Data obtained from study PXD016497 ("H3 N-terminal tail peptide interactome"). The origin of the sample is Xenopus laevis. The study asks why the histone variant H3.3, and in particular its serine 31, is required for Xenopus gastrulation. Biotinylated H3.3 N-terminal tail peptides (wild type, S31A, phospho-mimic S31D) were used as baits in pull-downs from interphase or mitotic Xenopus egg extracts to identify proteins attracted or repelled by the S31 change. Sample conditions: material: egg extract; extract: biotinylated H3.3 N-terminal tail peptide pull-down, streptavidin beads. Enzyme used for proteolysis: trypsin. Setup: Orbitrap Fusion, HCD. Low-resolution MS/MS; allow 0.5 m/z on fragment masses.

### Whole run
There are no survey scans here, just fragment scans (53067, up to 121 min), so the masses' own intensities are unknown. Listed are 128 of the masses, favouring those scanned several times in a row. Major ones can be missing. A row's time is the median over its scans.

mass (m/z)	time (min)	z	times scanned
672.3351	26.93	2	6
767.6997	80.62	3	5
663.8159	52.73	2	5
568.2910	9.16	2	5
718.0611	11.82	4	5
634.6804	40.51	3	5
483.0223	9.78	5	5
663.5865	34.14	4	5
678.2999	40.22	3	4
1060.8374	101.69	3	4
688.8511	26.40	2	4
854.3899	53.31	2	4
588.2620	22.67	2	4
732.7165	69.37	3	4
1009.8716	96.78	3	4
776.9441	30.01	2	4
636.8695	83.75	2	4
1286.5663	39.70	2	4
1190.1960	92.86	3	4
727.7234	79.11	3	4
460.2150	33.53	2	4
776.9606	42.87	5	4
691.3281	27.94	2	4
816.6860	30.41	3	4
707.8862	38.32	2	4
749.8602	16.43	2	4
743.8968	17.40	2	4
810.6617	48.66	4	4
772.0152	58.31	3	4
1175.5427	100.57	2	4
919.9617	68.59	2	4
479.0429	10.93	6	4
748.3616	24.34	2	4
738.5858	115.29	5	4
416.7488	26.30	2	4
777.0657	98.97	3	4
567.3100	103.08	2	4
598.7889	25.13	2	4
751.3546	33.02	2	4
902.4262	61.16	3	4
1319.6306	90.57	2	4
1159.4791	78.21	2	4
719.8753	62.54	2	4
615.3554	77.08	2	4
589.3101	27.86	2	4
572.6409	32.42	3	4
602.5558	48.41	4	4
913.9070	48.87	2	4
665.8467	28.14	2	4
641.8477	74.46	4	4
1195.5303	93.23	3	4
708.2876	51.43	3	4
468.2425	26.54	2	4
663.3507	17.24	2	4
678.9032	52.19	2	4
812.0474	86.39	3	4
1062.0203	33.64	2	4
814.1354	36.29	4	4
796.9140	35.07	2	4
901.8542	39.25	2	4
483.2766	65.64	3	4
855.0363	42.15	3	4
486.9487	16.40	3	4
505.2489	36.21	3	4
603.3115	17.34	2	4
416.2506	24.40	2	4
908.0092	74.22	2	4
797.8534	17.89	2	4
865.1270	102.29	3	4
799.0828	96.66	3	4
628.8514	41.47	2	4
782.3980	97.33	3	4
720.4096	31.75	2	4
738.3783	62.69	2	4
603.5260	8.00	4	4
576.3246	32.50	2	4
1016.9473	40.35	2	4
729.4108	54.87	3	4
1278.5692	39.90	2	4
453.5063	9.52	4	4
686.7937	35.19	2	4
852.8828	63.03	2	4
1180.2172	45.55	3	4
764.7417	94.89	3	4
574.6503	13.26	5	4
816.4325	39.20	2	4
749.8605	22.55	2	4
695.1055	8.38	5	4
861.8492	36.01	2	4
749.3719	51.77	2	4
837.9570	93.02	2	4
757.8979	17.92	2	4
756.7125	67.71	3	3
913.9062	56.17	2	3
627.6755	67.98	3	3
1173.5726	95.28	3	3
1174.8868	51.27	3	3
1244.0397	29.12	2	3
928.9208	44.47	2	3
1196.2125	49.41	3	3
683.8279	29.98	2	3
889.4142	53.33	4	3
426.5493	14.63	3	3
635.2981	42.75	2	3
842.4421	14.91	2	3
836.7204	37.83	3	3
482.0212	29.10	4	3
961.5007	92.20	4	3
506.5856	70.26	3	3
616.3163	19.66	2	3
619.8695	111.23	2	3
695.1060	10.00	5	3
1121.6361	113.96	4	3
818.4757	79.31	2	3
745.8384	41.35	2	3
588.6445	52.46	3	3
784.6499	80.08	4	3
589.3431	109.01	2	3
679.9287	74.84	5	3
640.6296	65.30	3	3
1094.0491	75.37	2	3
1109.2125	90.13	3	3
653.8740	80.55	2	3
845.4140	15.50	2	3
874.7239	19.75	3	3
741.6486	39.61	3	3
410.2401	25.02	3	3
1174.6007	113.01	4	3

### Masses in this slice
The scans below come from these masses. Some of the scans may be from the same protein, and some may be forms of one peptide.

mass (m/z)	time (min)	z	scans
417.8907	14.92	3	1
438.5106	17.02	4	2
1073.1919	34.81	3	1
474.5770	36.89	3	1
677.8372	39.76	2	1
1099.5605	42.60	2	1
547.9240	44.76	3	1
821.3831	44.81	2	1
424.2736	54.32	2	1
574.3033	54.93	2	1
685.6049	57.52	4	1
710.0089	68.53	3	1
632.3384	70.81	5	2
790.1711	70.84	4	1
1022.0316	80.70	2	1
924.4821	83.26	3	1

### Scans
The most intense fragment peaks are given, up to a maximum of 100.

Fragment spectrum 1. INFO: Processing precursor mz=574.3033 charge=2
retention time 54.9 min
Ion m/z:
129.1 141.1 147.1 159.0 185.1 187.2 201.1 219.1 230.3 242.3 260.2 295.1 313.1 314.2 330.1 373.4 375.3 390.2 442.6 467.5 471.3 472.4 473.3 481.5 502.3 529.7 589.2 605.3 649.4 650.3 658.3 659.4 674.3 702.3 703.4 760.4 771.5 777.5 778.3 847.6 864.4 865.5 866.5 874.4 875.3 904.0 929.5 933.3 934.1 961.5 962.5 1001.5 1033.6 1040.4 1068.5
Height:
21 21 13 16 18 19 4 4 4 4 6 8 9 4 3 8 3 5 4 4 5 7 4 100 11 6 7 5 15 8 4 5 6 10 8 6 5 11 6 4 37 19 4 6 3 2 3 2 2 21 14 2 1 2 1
Explained peaks: {"147.1": "y1", "260.2": "y2", "373.4": "y3", "502.3": "y4", "649.4": "y5", "777.5": "y6", "864.4": "y7", "961.5": "y8", "481.5": "y8^2", "187.2": "b2", "1001.5": "b9", "129.1": "y1-H2O", "760.4": "y6-NH3", "159.0": "a2", "471.3": "a5", "650.3": "y5 iso1", "778.3": "y6 iso1", "865.5": "y7 iso1", "962.5": "y8 iso1"}
Peptide: ADPSQFELLK, probability 99%

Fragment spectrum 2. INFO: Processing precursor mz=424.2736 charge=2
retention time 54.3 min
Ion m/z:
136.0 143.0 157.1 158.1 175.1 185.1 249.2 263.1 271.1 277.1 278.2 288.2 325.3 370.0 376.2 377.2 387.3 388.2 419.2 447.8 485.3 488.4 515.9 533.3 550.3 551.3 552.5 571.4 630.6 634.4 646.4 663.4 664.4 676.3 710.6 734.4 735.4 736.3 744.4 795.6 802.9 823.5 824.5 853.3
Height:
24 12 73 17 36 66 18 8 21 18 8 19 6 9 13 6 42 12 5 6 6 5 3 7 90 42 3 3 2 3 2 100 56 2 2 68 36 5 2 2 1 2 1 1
Explained peaks: {"175.1": "y1", "288.2": "y2", "387.3": "y3", "550.3": "y4", "663.4": "y5", "734.4": "y6", "185.1": "b2", "271.1": "y2-NH3", "533.3": "y4-NH3", "646.4": "y5-NH3", "157.1": "a2 or y1-H2O", "136.0": "Imm-Y", "388.2": "y3 iso1", "551.3": "y4 iso1", "664.4": "y5 iso1", "735.4": "y6 iso1"}
Peptide: LALYVLR, probability 99%

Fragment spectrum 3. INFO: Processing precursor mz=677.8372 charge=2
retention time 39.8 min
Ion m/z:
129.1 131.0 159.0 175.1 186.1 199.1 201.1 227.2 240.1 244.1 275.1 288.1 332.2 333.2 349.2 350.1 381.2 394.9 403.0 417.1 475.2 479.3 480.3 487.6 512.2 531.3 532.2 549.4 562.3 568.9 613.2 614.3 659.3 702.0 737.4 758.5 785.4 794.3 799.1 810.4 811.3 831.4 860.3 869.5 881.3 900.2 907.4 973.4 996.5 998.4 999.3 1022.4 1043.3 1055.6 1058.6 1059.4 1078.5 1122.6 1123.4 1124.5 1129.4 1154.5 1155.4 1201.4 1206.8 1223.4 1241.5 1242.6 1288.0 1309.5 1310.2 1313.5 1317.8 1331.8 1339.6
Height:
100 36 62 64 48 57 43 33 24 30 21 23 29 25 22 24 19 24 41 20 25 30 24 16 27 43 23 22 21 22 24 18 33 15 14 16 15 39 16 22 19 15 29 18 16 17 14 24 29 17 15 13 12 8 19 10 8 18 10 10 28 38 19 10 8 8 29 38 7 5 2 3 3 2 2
Explained peaks: {"349.2": "y3", "512.2": "y4", "810.4": "y7", "881.3": "y8", "996.5": "y9", "549.4": "y10^2", "1154.5": "y11", "1241.5": "y12", "201.1": "b2", "129.1": "y1-H2O", "332.2": "y3-NH3", "240.1": "b3-H2O", "1155.4": "y11 iso1"}
Peptide: ISGTDAGQLYAMK, probability 99%

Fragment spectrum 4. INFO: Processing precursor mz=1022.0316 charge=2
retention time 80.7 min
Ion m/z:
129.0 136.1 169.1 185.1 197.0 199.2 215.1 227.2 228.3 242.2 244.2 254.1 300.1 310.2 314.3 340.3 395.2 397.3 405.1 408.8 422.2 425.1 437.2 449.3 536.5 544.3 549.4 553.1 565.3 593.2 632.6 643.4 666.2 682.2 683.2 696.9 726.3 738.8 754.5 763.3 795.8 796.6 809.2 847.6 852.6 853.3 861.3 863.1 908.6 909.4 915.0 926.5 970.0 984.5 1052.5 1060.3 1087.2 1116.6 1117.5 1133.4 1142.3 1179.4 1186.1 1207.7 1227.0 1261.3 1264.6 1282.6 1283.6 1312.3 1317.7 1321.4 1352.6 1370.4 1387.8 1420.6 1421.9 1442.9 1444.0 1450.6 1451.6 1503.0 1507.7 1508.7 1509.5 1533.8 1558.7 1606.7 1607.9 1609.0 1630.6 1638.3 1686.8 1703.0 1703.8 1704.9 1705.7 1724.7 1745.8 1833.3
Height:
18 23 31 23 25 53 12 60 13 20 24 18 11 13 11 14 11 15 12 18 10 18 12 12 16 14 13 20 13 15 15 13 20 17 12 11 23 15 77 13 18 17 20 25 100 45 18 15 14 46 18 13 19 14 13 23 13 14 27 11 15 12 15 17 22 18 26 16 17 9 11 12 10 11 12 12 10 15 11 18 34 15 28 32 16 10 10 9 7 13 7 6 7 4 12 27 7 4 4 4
Explained peaks: {"425.1": "y3", "553.1": "y4", "682.2": "y5", "926.5": "y7", "1282.6": "y11", "1450.6": "y13", "1507.7": "y14", "754.5": "y14^2", "1606.7": "y15", "1703.8": "y16", "852.6": "y16^2", "227.2": "b2", "340.3": "b3", "437.2": "b4", "536.5": "b5", "593.2": "b6", "1117.5": "b12", "129.0": "y1-H2O", "1264.6": "y11-H2O", "1686.8": "y16-NH3", "199.2": "a2", "565.3": "a6", "909.4": "y17^2 or y7-NH3", "136.1": "Imm-Y", "1508.7": "y14 iso1", "1607.9": "y15 iso1"}
Peptide: LILPVGPAGGNQMLEQYDK, probability 99%

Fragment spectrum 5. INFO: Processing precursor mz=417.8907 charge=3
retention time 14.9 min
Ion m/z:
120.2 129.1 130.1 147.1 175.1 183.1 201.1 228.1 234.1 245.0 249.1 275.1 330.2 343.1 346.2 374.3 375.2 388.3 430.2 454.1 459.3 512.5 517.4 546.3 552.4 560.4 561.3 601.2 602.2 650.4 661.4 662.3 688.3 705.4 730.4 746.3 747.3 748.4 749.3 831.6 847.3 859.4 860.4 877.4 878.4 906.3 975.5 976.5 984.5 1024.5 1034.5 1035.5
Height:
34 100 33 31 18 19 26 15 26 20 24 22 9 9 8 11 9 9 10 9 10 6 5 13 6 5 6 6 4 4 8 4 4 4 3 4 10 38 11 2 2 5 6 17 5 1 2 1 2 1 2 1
Explained peaks: {"147.1": "y1", "275.1": "y2", "388.3": "y3", "459.3": "y4", "546.3": "y5", "183.1": "y5^3", "661.4": "y6", "748.4": "y7", "877.4": "y8", "1024.5": "y9", "228.1": "b2", "129.1": "y1-H2O", "730.4": "y7-H2O", "859.4": "y8-H2O", "860.4": "y8-NH3", "430.2": "y8-H2O^2", "688.3": "b6-H2O", "847.3": "b8-NH3", "120.2": "Imm-F", "662.3": "y6 iso1", "749.3": "y7 iso1", "878.4": "y8 iso1"}
Peptide: LNFESDSALKK, probability 99%

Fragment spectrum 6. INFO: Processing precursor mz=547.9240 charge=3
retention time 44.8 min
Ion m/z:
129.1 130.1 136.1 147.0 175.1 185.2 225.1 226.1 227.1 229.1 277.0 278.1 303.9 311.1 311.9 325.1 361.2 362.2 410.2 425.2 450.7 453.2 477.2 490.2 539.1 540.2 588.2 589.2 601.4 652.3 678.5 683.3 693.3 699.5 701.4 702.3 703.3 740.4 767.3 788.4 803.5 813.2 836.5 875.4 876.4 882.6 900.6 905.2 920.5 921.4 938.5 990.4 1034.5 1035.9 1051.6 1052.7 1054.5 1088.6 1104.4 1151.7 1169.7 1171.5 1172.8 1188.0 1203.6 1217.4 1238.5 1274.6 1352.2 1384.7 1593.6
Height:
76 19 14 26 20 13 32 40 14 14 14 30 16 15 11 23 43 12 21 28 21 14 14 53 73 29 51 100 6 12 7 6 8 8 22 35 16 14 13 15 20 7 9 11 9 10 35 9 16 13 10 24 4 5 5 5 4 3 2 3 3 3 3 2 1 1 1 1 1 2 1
Explained peaks: {"147.0": "y1", "278.1": "y2", "425.2": "y3", "588.2": "y4", "701.4": "y5", "788.4": "y6", "875.4": "y7", "990.4": "y8", "225.1": "b2", "410.2": "b4", "539.1": "b5", "652.3": "b6", "767.3": "b7", "1054.5": "b10", "1217.4": "b11", "129.1": "y1-H2O", "136.1": "Imm-Y", "540.2": "b5 iso1"}
Peptide: SHGQELDSSIYFMK, probability 99%

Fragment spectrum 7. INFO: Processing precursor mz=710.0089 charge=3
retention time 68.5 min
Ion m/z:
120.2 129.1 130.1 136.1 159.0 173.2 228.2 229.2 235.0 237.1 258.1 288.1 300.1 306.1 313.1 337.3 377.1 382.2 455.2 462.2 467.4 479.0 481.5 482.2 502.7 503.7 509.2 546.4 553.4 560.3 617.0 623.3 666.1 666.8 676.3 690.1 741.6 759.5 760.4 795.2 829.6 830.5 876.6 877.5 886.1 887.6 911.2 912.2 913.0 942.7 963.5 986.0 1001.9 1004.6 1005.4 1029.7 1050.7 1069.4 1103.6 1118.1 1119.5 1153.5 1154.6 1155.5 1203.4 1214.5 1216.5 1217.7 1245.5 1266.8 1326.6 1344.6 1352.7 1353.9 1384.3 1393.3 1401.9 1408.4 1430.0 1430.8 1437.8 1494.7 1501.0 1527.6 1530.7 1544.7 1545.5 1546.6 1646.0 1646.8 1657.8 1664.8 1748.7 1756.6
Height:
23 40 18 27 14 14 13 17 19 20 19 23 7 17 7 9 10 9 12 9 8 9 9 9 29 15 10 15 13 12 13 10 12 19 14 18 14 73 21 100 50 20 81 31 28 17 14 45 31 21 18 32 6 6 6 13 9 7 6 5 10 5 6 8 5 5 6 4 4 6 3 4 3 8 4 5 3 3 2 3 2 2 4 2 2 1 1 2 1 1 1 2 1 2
Explained peaks: {"1004.6": "y8", "502.7": "y8^2", "1119.5": "y9", "560.3": "y9^2", "617.0": "y10^2", "666.8": "y11^2", "759.5": "y12^2", "795.2": "y13^2", "876.6": "y14^2", "912.2": "y15^2", "306.1": "b3", "377.1": "b4", "1214.5": "y10-H2O", "288.1": "b3-H2O", "120.2": "Imm-F", "136.1": "Imm-Y"}
Peptide: ASFAYAWVLDETGEERQR, probability 99%

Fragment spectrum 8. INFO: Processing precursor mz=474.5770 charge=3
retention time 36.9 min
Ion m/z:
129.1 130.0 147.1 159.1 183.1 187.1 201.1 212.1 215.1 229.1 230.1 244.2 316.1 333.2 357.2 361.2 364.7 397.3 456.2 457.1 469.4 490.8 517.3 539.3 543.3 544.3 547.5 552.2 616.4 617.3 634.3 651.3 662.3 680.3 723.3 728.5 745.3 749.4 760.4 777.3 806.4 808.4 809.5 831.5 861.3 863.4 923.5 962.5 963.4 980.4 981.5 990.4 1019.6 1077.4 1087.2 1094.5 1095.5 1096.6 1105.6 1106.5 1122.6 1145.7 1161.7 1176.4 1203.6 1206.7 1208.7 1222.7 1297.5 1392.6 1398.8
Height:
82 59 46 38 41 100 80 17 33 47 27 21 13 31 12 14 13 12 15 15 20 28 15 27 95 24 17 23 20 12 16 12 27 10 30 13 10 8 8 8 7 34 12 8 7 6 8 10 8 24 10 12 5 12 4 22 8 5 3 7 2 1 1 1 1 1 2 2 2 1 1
Explained peaks: {"147.1": "y1", "333.2": "y2", "543.3": "y4", "680.3": "y5", "808.4": "y7", "923.5": "y8", "980.4": "y9", "490.8": "y9^2", "1094.5": "y10", "229.1": "b2", "129.1": "y1-H2O", "316.1": "y2-NH3", "662.3": "y5-H2O", "962.5": "y9-H2O", "1077.4": "y10-NH3", "861.3": "b9-H2O", "201.1": "a2", "159.1": "Imm-W", "544.3": "y4 iso1", "809.5": "y7 iso1", "981.5": "y9 iso1", "1095.5": "y10 iso1"}
Peptide: IDVNGDGAHPLWK, probability 99%

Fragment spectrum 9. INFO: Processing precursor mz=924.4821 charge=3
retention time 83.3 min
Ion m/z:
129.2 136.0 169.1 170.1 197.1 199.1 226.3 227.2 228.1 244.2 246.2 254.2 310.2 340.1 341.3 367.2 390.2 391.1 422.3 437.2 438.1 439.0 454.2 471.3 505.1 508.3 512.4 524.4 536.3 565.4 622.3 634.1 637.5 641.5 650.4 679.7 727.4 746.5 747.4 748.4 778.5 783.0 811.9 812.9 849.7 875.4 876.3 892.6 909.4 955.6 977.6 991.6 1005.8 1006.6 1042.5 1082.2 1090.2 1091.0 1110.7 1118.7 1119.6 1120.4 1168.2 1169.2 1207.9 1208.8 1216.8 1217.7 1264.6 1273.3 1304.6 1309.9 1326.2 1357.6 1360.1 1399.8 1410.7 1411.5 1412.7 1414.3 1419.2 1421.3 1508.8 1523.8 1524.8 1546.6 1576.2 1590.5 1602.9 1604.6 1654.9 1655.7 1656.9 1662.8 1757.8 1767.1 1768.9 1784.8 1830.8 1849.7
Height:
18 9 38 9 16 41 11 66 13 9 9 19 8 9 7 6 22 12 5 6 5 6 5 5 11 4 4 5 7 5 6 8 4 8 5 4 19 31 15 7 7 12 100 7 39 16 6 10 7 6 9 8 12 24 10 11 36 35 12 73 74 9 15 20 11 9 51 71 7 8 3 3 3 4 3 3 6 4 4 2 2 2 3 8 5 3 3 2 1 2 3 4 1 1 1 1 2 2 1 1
Relative to scan 4, this peptide measures about 728.38 Da heavier. Recurring here: scan 4's b2, b3, b4 and b5. Shifted by that mass, divided by the ion's charge: that scan's y5 to 1410.7 (y12 here), y7 to 1654.9 (y14 here), y14^2 to 1118.7 (y21^2 here), y16^2 to 1216.8 (y23^2 here).
Explained peaks: {"246.2": "y2", "390.2": "y4", "505.1": "y5", "747.4": "y7", "875.4": "y8", "641.5": "y11^2", "1410.7": "y12", "1523.8": "y13", "1654.9": "y14", "977.6": "y17^2", "1005.8": "y18^2", "1090.2": "y20^2", "727.4": "y20^3", "1118.7": "y21^2", "1168.2": "y22^2", "1216.8": "y23^2", "1273.3": "y24^2", "227.2": "b2", "340.1": "b3", "437.2": "b4", "536.3": "b5", "199.1": "a2", "565.4": "a6", "136.0": "Imm-Y", "748.4": "y7 iso1", "876.3": "y8 iso1", "1411.5": "y12 iso1", "1524.8": "y13 iso1", "1655.7": "y14 iso1"}
Peptide: LILPVGPAGGNQMLEQYDKLEDGSVK, probability 99%

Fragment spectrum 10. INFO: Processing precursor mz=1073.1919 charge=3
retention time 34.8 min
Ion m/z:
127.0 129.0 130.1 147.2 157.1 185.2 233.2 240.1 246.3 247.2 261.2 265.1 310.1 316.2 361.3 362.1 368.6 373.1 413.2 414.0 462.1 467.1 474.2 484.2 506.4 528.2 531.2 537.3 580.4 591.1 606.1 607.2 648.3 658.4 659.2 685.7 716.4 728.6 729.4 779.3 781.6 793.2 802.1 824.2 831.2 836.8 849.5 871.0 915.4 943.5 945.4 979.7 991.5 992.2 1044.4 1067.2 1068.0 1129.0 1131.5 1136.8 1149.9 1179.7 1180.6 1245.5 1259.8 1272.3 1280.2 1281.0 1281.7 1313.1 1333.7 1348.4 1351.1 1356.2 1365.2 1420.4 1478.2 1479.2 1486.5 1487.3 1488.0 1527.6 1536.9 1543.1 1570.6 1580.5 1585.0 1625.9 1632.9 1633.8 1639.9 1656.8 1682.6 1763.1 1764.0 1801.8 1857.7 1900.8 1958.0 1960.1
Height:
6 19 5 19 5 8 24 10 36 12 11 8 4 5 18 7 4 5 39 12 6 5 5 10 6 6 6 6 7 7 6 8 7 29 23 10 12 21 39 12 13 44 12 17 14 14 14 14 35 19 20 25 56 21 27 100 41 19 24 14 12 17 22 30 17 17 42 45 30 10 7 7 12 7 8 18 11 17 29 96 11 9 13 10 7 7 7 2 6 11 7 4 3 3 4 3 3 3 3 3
Explained peaks: {"147.2": "y1", "246.3": "y2", "361.3": "y3", "474.2": "y4", "658.4": "y6", "729.4": "y7", "945.4": "y9", "1131.5": "y11", "1633.8": "y16", "1351.1": "y25^2", "943.5": "y26^3", "1479.2": "y27^2", "261.2": "b2", "849.5": "b7", "728.6": "b12^2", "1585.0": "b13", "793.2": "b13^2", "836.8": "b14^2", "915.4": "b16^2", "1958.0": "b17", "979.7": "b17^2", "1044.4": "b18^2", "1180.6": "b21^2", "1245.5": "b22^2", "1281.0": "b23^2", "1486.5": "b27^2", "991.5": "b27^3", "129.0": "y1-H2O", "871.0": "b15-H2O^2", "1420.4": "b26-H2O^2", "233.2": "a2", "1478.2": "b27-NH3^2 or b27-H2O^2", "1067.2": "precursor-H2O^3"}
Peptide: FLEKDESIRVTHESSAQEGQ[+0.9840]SEAPSIDVK, probability 45% or FLEKDESIRVTHESSAQ[+0.9840]EGQSEAPSIDVK, probability 30% or FLEKDESIRVTHESSAQEGQSEAPSIDVK at M+1, probability 20%

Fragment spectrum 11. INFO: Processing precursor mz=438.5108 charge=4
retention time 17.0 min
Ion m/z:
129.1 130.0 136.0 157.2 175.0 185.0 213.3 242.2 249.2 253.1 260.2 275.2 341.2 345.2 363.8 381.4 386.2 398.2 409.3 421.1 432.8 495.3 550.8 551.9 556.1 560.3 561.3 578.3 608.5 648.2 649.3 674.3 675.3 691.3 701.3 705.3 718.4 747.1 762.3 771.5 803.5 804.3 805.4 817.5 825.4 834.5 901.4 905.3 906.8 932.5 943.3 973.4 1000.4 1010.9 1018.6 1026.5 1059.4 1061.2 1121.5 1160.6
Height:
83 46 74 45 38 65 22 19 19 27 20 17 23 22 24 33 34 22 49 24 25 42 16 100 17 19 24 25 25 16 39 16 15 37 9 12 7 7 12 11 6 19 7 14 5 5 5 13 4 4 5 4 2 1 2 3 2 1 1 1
Explained peaks: {"275.2": "y2", "561.3": "y5", "674.3": "y6", "771.5": "y7", "386.2": "y7^2", "718.4": "b6", "817.5": "b7", "409.3": "b7^2", "129.1": "y1-H2O", "249.2": "b2-NH3", "701.3": "b6-NH3", "345.2": "b3-H2O or y9^3", "136.0": "Imm-Y"}
Peptide: KHPLELVYPIATNKK, probability 90% or GVLHLEIDLIFNLVR, probability 5%
The evidence is split between these peptides.

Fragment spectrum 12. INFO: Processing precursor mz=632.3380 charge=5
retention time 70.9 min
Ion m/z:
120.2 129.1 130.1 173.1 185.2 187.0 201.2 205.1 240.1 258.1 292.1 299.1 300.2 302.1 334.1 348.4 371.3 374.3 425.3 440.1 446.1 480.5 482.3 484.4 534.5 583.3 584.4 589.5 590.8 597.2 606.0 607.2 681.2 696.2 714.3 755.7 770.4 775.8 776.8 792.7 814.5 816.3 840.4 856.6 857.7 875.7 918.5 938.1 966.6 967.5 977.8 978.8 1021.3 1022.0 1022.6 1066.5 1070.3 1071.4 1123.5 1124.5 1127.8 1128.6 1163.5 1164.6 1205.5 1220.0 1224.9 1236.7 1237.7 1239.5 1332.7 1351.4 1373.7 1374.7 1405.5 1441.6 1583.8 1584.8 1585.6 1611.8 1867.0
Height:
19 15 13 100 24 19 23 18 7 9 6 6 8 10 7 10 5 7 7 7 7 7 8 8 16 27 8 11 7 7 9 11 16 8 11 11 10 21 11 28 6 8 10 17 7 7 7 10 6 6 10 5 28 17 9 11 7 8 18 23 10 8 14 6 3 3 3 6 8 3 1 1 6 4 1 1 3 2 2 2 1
Explained peaks: {"425.3": "y3", "482.3": "y4", "583.3": "y5", "292.1": "y5^2", "840.4": "y8", "1066.5": "y10", "1123.5": "y11", "1236.7": "y12", "1373.7": "y13", "1583.8": "y15", "792.7": "y15^2", "856.6": "y16^2", "977.8": "y18^2", "1021.3": "y19^2", "681.2": "y19^3", "714.3": "y20^3", "1127.8": "y21^2", "1163.5": "y22^2", "775.8": "y22^3", "875.7": "y25^3", "918.5": "y26^3", "201.2": "b2", "173.1": "a2", "120.2": "Imm-F", "584.4": "y5 iso1", "1374.7": "y13 iso1", "1584.8": "y15 iso1"}
Peptide: SIFGEDALANVSIEKPIHLGPEASVTGHIR, probability 99%

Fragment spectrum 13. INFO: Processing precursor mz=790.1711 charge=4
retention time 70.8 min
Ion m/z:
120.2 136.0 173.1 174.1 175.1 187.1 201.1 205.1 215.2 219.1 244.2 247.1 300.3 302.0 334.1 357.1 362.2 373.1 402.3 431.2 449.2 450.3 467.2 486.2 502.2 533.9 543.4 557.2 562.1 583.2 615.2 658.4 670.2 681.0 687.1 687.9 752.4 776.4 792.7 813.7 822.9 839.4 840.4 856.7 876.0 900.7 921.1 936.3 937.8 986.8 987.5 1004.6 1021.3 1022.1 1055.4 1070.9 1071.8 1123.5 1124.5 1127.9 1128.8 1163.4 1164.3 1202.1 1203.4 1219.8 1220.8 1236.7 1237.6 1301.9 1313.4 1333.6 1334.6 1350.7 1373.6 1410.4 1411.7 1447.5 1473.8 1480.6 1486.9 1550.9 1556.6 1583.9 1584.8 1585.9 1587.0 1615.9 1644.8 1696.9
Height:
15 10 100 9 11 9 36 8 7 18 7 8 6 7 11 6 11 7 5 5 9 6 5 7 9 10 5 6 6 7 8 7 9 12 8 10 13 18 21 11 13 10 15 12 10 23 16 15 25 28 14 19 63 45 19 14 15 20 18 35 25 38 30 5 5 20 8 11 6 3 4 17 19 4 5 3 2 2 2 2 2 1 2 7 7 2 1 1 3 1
Same neutral mass as scan 12, in a different charge state and at about the same time. Shared peaks include that scan's y13, y15, y15^2, y16^2, y19^2, y19^3, y21^2 and y22^2.
Explained peaks: {"175.1": "y1", "583.2": "y5", "840.4": "y8", "1123.5": "y11", "1236.7": "y12", "1373.6": "y13", "1486.9": "y14", "1583.9": "y15", "792.7": "y15^2", "856.7": "y16^2", "921.1": "y17^2", "1021.3": "y19^2", "681.0": "y19^3", "1070.9": "y20^2", "1127.9": "y21^2", "1163.4": "y22^2", "1219.8": "y23^2", "813.7": "y23^3", "937.8": "y27^3", "986.8": "y28^3", "201.1": "b2", "173.1": "a2", "752.4": "y7-NH3 or y21^3", "120.2": "Imm-F", "1237.6": "y12 iso1", "1584.8": "y15 iso1"}
Peptide: SIFGEDALANVSIEKPIHLGPEASVTGHIR, probability 98%

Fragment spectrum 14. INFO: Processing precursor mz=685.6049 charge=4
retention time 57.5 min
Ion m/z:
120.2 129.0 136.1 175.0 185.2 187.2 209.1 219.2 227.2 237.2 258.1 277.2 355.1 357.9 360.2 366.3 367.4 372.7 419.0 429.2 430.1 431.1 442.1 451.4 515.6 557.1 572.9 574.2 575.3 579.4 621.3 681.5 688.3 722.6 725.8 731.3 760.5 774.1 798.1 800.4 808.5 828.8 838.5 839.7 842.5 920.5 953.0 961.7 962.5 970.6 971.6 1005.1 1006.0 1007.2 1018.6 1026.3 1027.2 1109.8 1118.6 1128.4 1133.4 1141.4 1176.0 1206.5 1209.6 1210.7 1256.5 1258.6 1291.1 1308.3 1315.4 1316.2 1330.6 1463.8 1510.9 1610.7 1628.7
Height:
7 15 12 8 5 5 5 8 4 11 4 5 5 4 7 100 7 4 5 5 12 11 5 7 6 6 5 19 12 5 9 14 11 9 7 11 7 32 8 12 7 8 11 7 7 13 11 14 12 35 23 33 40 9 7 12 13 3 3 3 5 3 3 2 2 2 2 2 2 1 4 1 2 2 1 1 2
Explained peaks: no assignments
Peptide: none found

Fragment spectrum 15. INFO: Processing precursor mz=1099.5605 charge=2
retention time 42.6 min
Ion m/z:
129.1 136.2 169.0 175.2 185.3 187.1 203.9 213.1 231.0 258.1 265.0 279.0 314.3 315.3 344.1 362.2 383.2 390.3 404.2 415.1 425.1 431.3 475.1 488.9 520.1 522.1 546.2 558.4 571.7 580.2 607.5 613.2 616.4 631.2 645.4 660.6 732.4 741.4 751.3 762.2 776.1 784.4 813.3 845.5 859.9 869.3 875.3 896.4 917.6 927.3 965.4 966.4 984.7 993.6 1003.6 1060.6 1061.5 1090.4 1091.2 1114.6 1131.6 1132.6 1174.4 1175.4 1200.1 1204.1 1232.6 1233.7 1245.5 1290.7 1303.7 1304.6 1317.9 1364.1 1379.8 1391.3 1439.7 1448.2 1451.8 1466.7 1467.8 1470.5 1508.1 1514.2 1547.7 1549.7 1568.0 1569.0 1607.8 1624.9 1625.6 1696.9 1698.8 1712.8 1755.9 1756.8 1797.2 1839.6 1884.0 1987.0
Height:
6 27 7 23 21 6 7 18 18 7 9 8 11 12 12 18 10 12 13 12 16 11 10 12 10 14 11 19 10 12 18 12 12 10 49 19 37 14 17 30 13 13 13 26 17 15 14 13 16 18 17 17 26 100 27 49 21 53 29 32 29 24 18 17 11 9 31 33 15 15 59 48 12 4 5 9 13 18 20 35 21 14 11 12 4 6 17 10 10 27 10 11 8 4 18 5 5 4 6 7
Explained peaks: {"315.3": "y3", "558.4": "y5", "645.4": "y6", "845.5": "y8", "1003.6": "y10", "1131.6": "y11", "1232.6": "y12", "1303.7": "y13", "784.4": "y15^2", "1624.9": "y16", "1755.9": "y17", "993.6": "y19^2", "213.1": "b2", "314.3": "b3", "631.2": "b6", "966.4": "b9", "1884.0": "b18", "129.1": "y1-H2O", "1114.6": "y11-NH3", "1549.7": "y15-H2O", "1607.8": "y16-NH3", "984.7": "y19-H2O^2", "185.3": "a2", "732.4": "y7 or b7", "1466.7": "y14 or b14", "1090.4": "precursor-H2O^2", "136.2": "Imm-Y", "1132.6": "y11 iso1", "1304.6": "y13 iso1", "1756.8": "y17 iso1"}
Peptide: LVTEMGTYATQSALSSSRPAK, probability 99%

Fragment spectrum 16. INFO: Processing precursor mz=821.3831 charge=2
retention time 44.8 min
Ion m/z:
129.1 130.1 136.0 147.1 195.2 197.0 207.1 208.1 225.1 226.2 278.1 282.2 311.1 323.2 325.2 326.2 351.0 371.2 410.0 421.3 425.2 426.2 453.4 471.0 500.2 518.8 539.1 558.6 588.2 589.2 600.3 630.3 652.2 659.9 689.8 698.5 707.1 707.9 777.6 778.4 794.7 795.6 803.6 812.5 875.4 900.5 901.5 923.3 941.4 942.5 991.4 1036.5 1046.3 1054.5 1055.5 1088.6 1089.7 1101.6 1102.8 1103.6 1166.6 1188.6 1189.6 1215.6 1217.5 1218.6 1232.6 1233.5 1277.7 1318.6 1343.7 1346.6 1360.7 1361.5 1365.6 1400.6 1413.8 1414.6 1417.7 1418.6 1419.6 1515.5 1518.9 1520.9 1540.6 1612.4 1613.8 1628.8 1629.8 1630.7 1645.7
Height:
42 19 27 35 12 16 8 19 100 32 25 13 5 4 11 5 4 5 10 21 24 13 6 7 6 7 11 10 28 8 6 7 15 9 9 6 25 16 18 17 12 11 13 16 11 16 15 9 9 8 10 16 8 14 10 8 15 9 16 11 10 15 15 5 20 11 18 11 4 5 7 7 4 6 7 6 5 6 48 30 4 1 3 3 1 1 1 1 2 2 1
The same neutral mass as scan 6, at another charge and at about the same time. Shared peaks include that scan's b6, b10, b11, y1, y2, y3, y4 and y7.
Explained peaks: {"147.1": "y1", "278.1": "y2", "425.2": "y3", "588.2": "y4", "875.4": "y7", "1232.6": "y10", "1360.7": "y11", "1417.7": "y12", "225.1": "b2", "282.2": "b3", "410.0": "b4", "539.1": "b5", "652.2": "b6", "941.4": "b9", "1054.5": "b10", "1217.5": "b11", "129.1": "y1-H2O", "1215.6": "y10-NH3", "1343.7": "y11-NH3", "1400.6": "y12-NH3", "207.1": "b2-H2O", "923.3": "b9-H2O", "1346.6": "b12-H2O", "197.0": "a2", "812.5": "precursor-H2O^2", "136.0": "Imm-Y", "589.2": "y4 iso1", "1055.5": "b10 iso1", "1218.6": "b11 iso1", "1233.5": "y10 iso1", "1418.6": "y12 iso1"}
Peptide: SHGQELDSSIYFMK, probability 99%

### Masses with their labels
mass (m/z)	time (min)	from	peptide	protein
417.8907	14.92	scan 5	LNFESDSALKK	uchl3.L
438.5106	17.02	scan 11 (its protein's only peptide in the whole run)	KHPLELVYPIATNKK	lnpep.L (rests on one peptide)
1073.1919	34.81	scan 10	FLEKDESIRVTHESSAQEGQ[+0.9840]SEAPSIDVK (modification uncertain)	uchl3.L
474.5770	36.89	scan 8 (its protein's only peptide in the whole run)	IDVNGDGAHPLWK	phospholipid-hydroperoxide glutathione peroxidase (A0A974DTF8) (rests on one peptide)
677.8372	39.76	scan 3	ISGTDAGQLYAMK	rps6ka3.L
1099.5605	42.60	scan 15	LVTEMGTYATQSALSSSRPAK	a variant or close relative of copb1.L
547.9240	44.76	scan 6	SHGQELDSSIYFMK	uchl3.L
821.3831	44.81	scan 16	SHGQELDSSIYFMK	uchl3.L
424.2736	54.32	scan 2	LALYVLR	myof.L
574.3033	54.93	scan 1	ADPSQFELLK	rps6ka3.L
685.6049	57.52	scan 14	not assigned	-
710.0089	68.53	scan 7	ASFAYAWVLDETGEERQR	hbs1l.L
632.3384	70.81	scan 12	SIFGEDALANVSIEKPIHLGPEASVTGHIR	a variant or close relative of copb1.L
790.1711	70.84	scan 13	SIFGEDALANVSIEKPIHLGPEASVTGHIR	a variant or close relative of copb1.L
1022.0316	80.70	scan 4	LILPVGPAGGNQMLEQYDK	Protein-L-isoaspartate O-methyltransferase (A0A974HJA7)
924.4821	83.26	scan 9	LILPVGPAGGNQMLEQYDKLEDGSVK	Protein-L-isoaspartate O-methyltransferase (A0A974HJA7)

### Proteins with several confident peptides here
- Scans 1 and 3: 2 peptides of Ribosomal protein S6 kinase (rps6ka3.L, Q9PTN1). These scans cover residues 60-69 and 85-97 of its 737 residues.
- Scans 4 and 9: 2 peptides of Protein-L-isoaspartate O-methyltransferase (XELAEV_18027049mg, A0A974HJA7). These scans cover residues 253-278 of its 302 residues.
- Scans 5, 6, 10 and 16: 3 peptides of Ubiquitin carboxyl-terminal hydrolase (uchl3.L, Q5XHE2). These scans cover residues 75-88, 111-121 and 137-165 of its 230 residues.
- Scans 12, 13 and 15: 2 peptides of Coatomer subunit beta (copb1.L, Q6GNR5) or of its close relatives.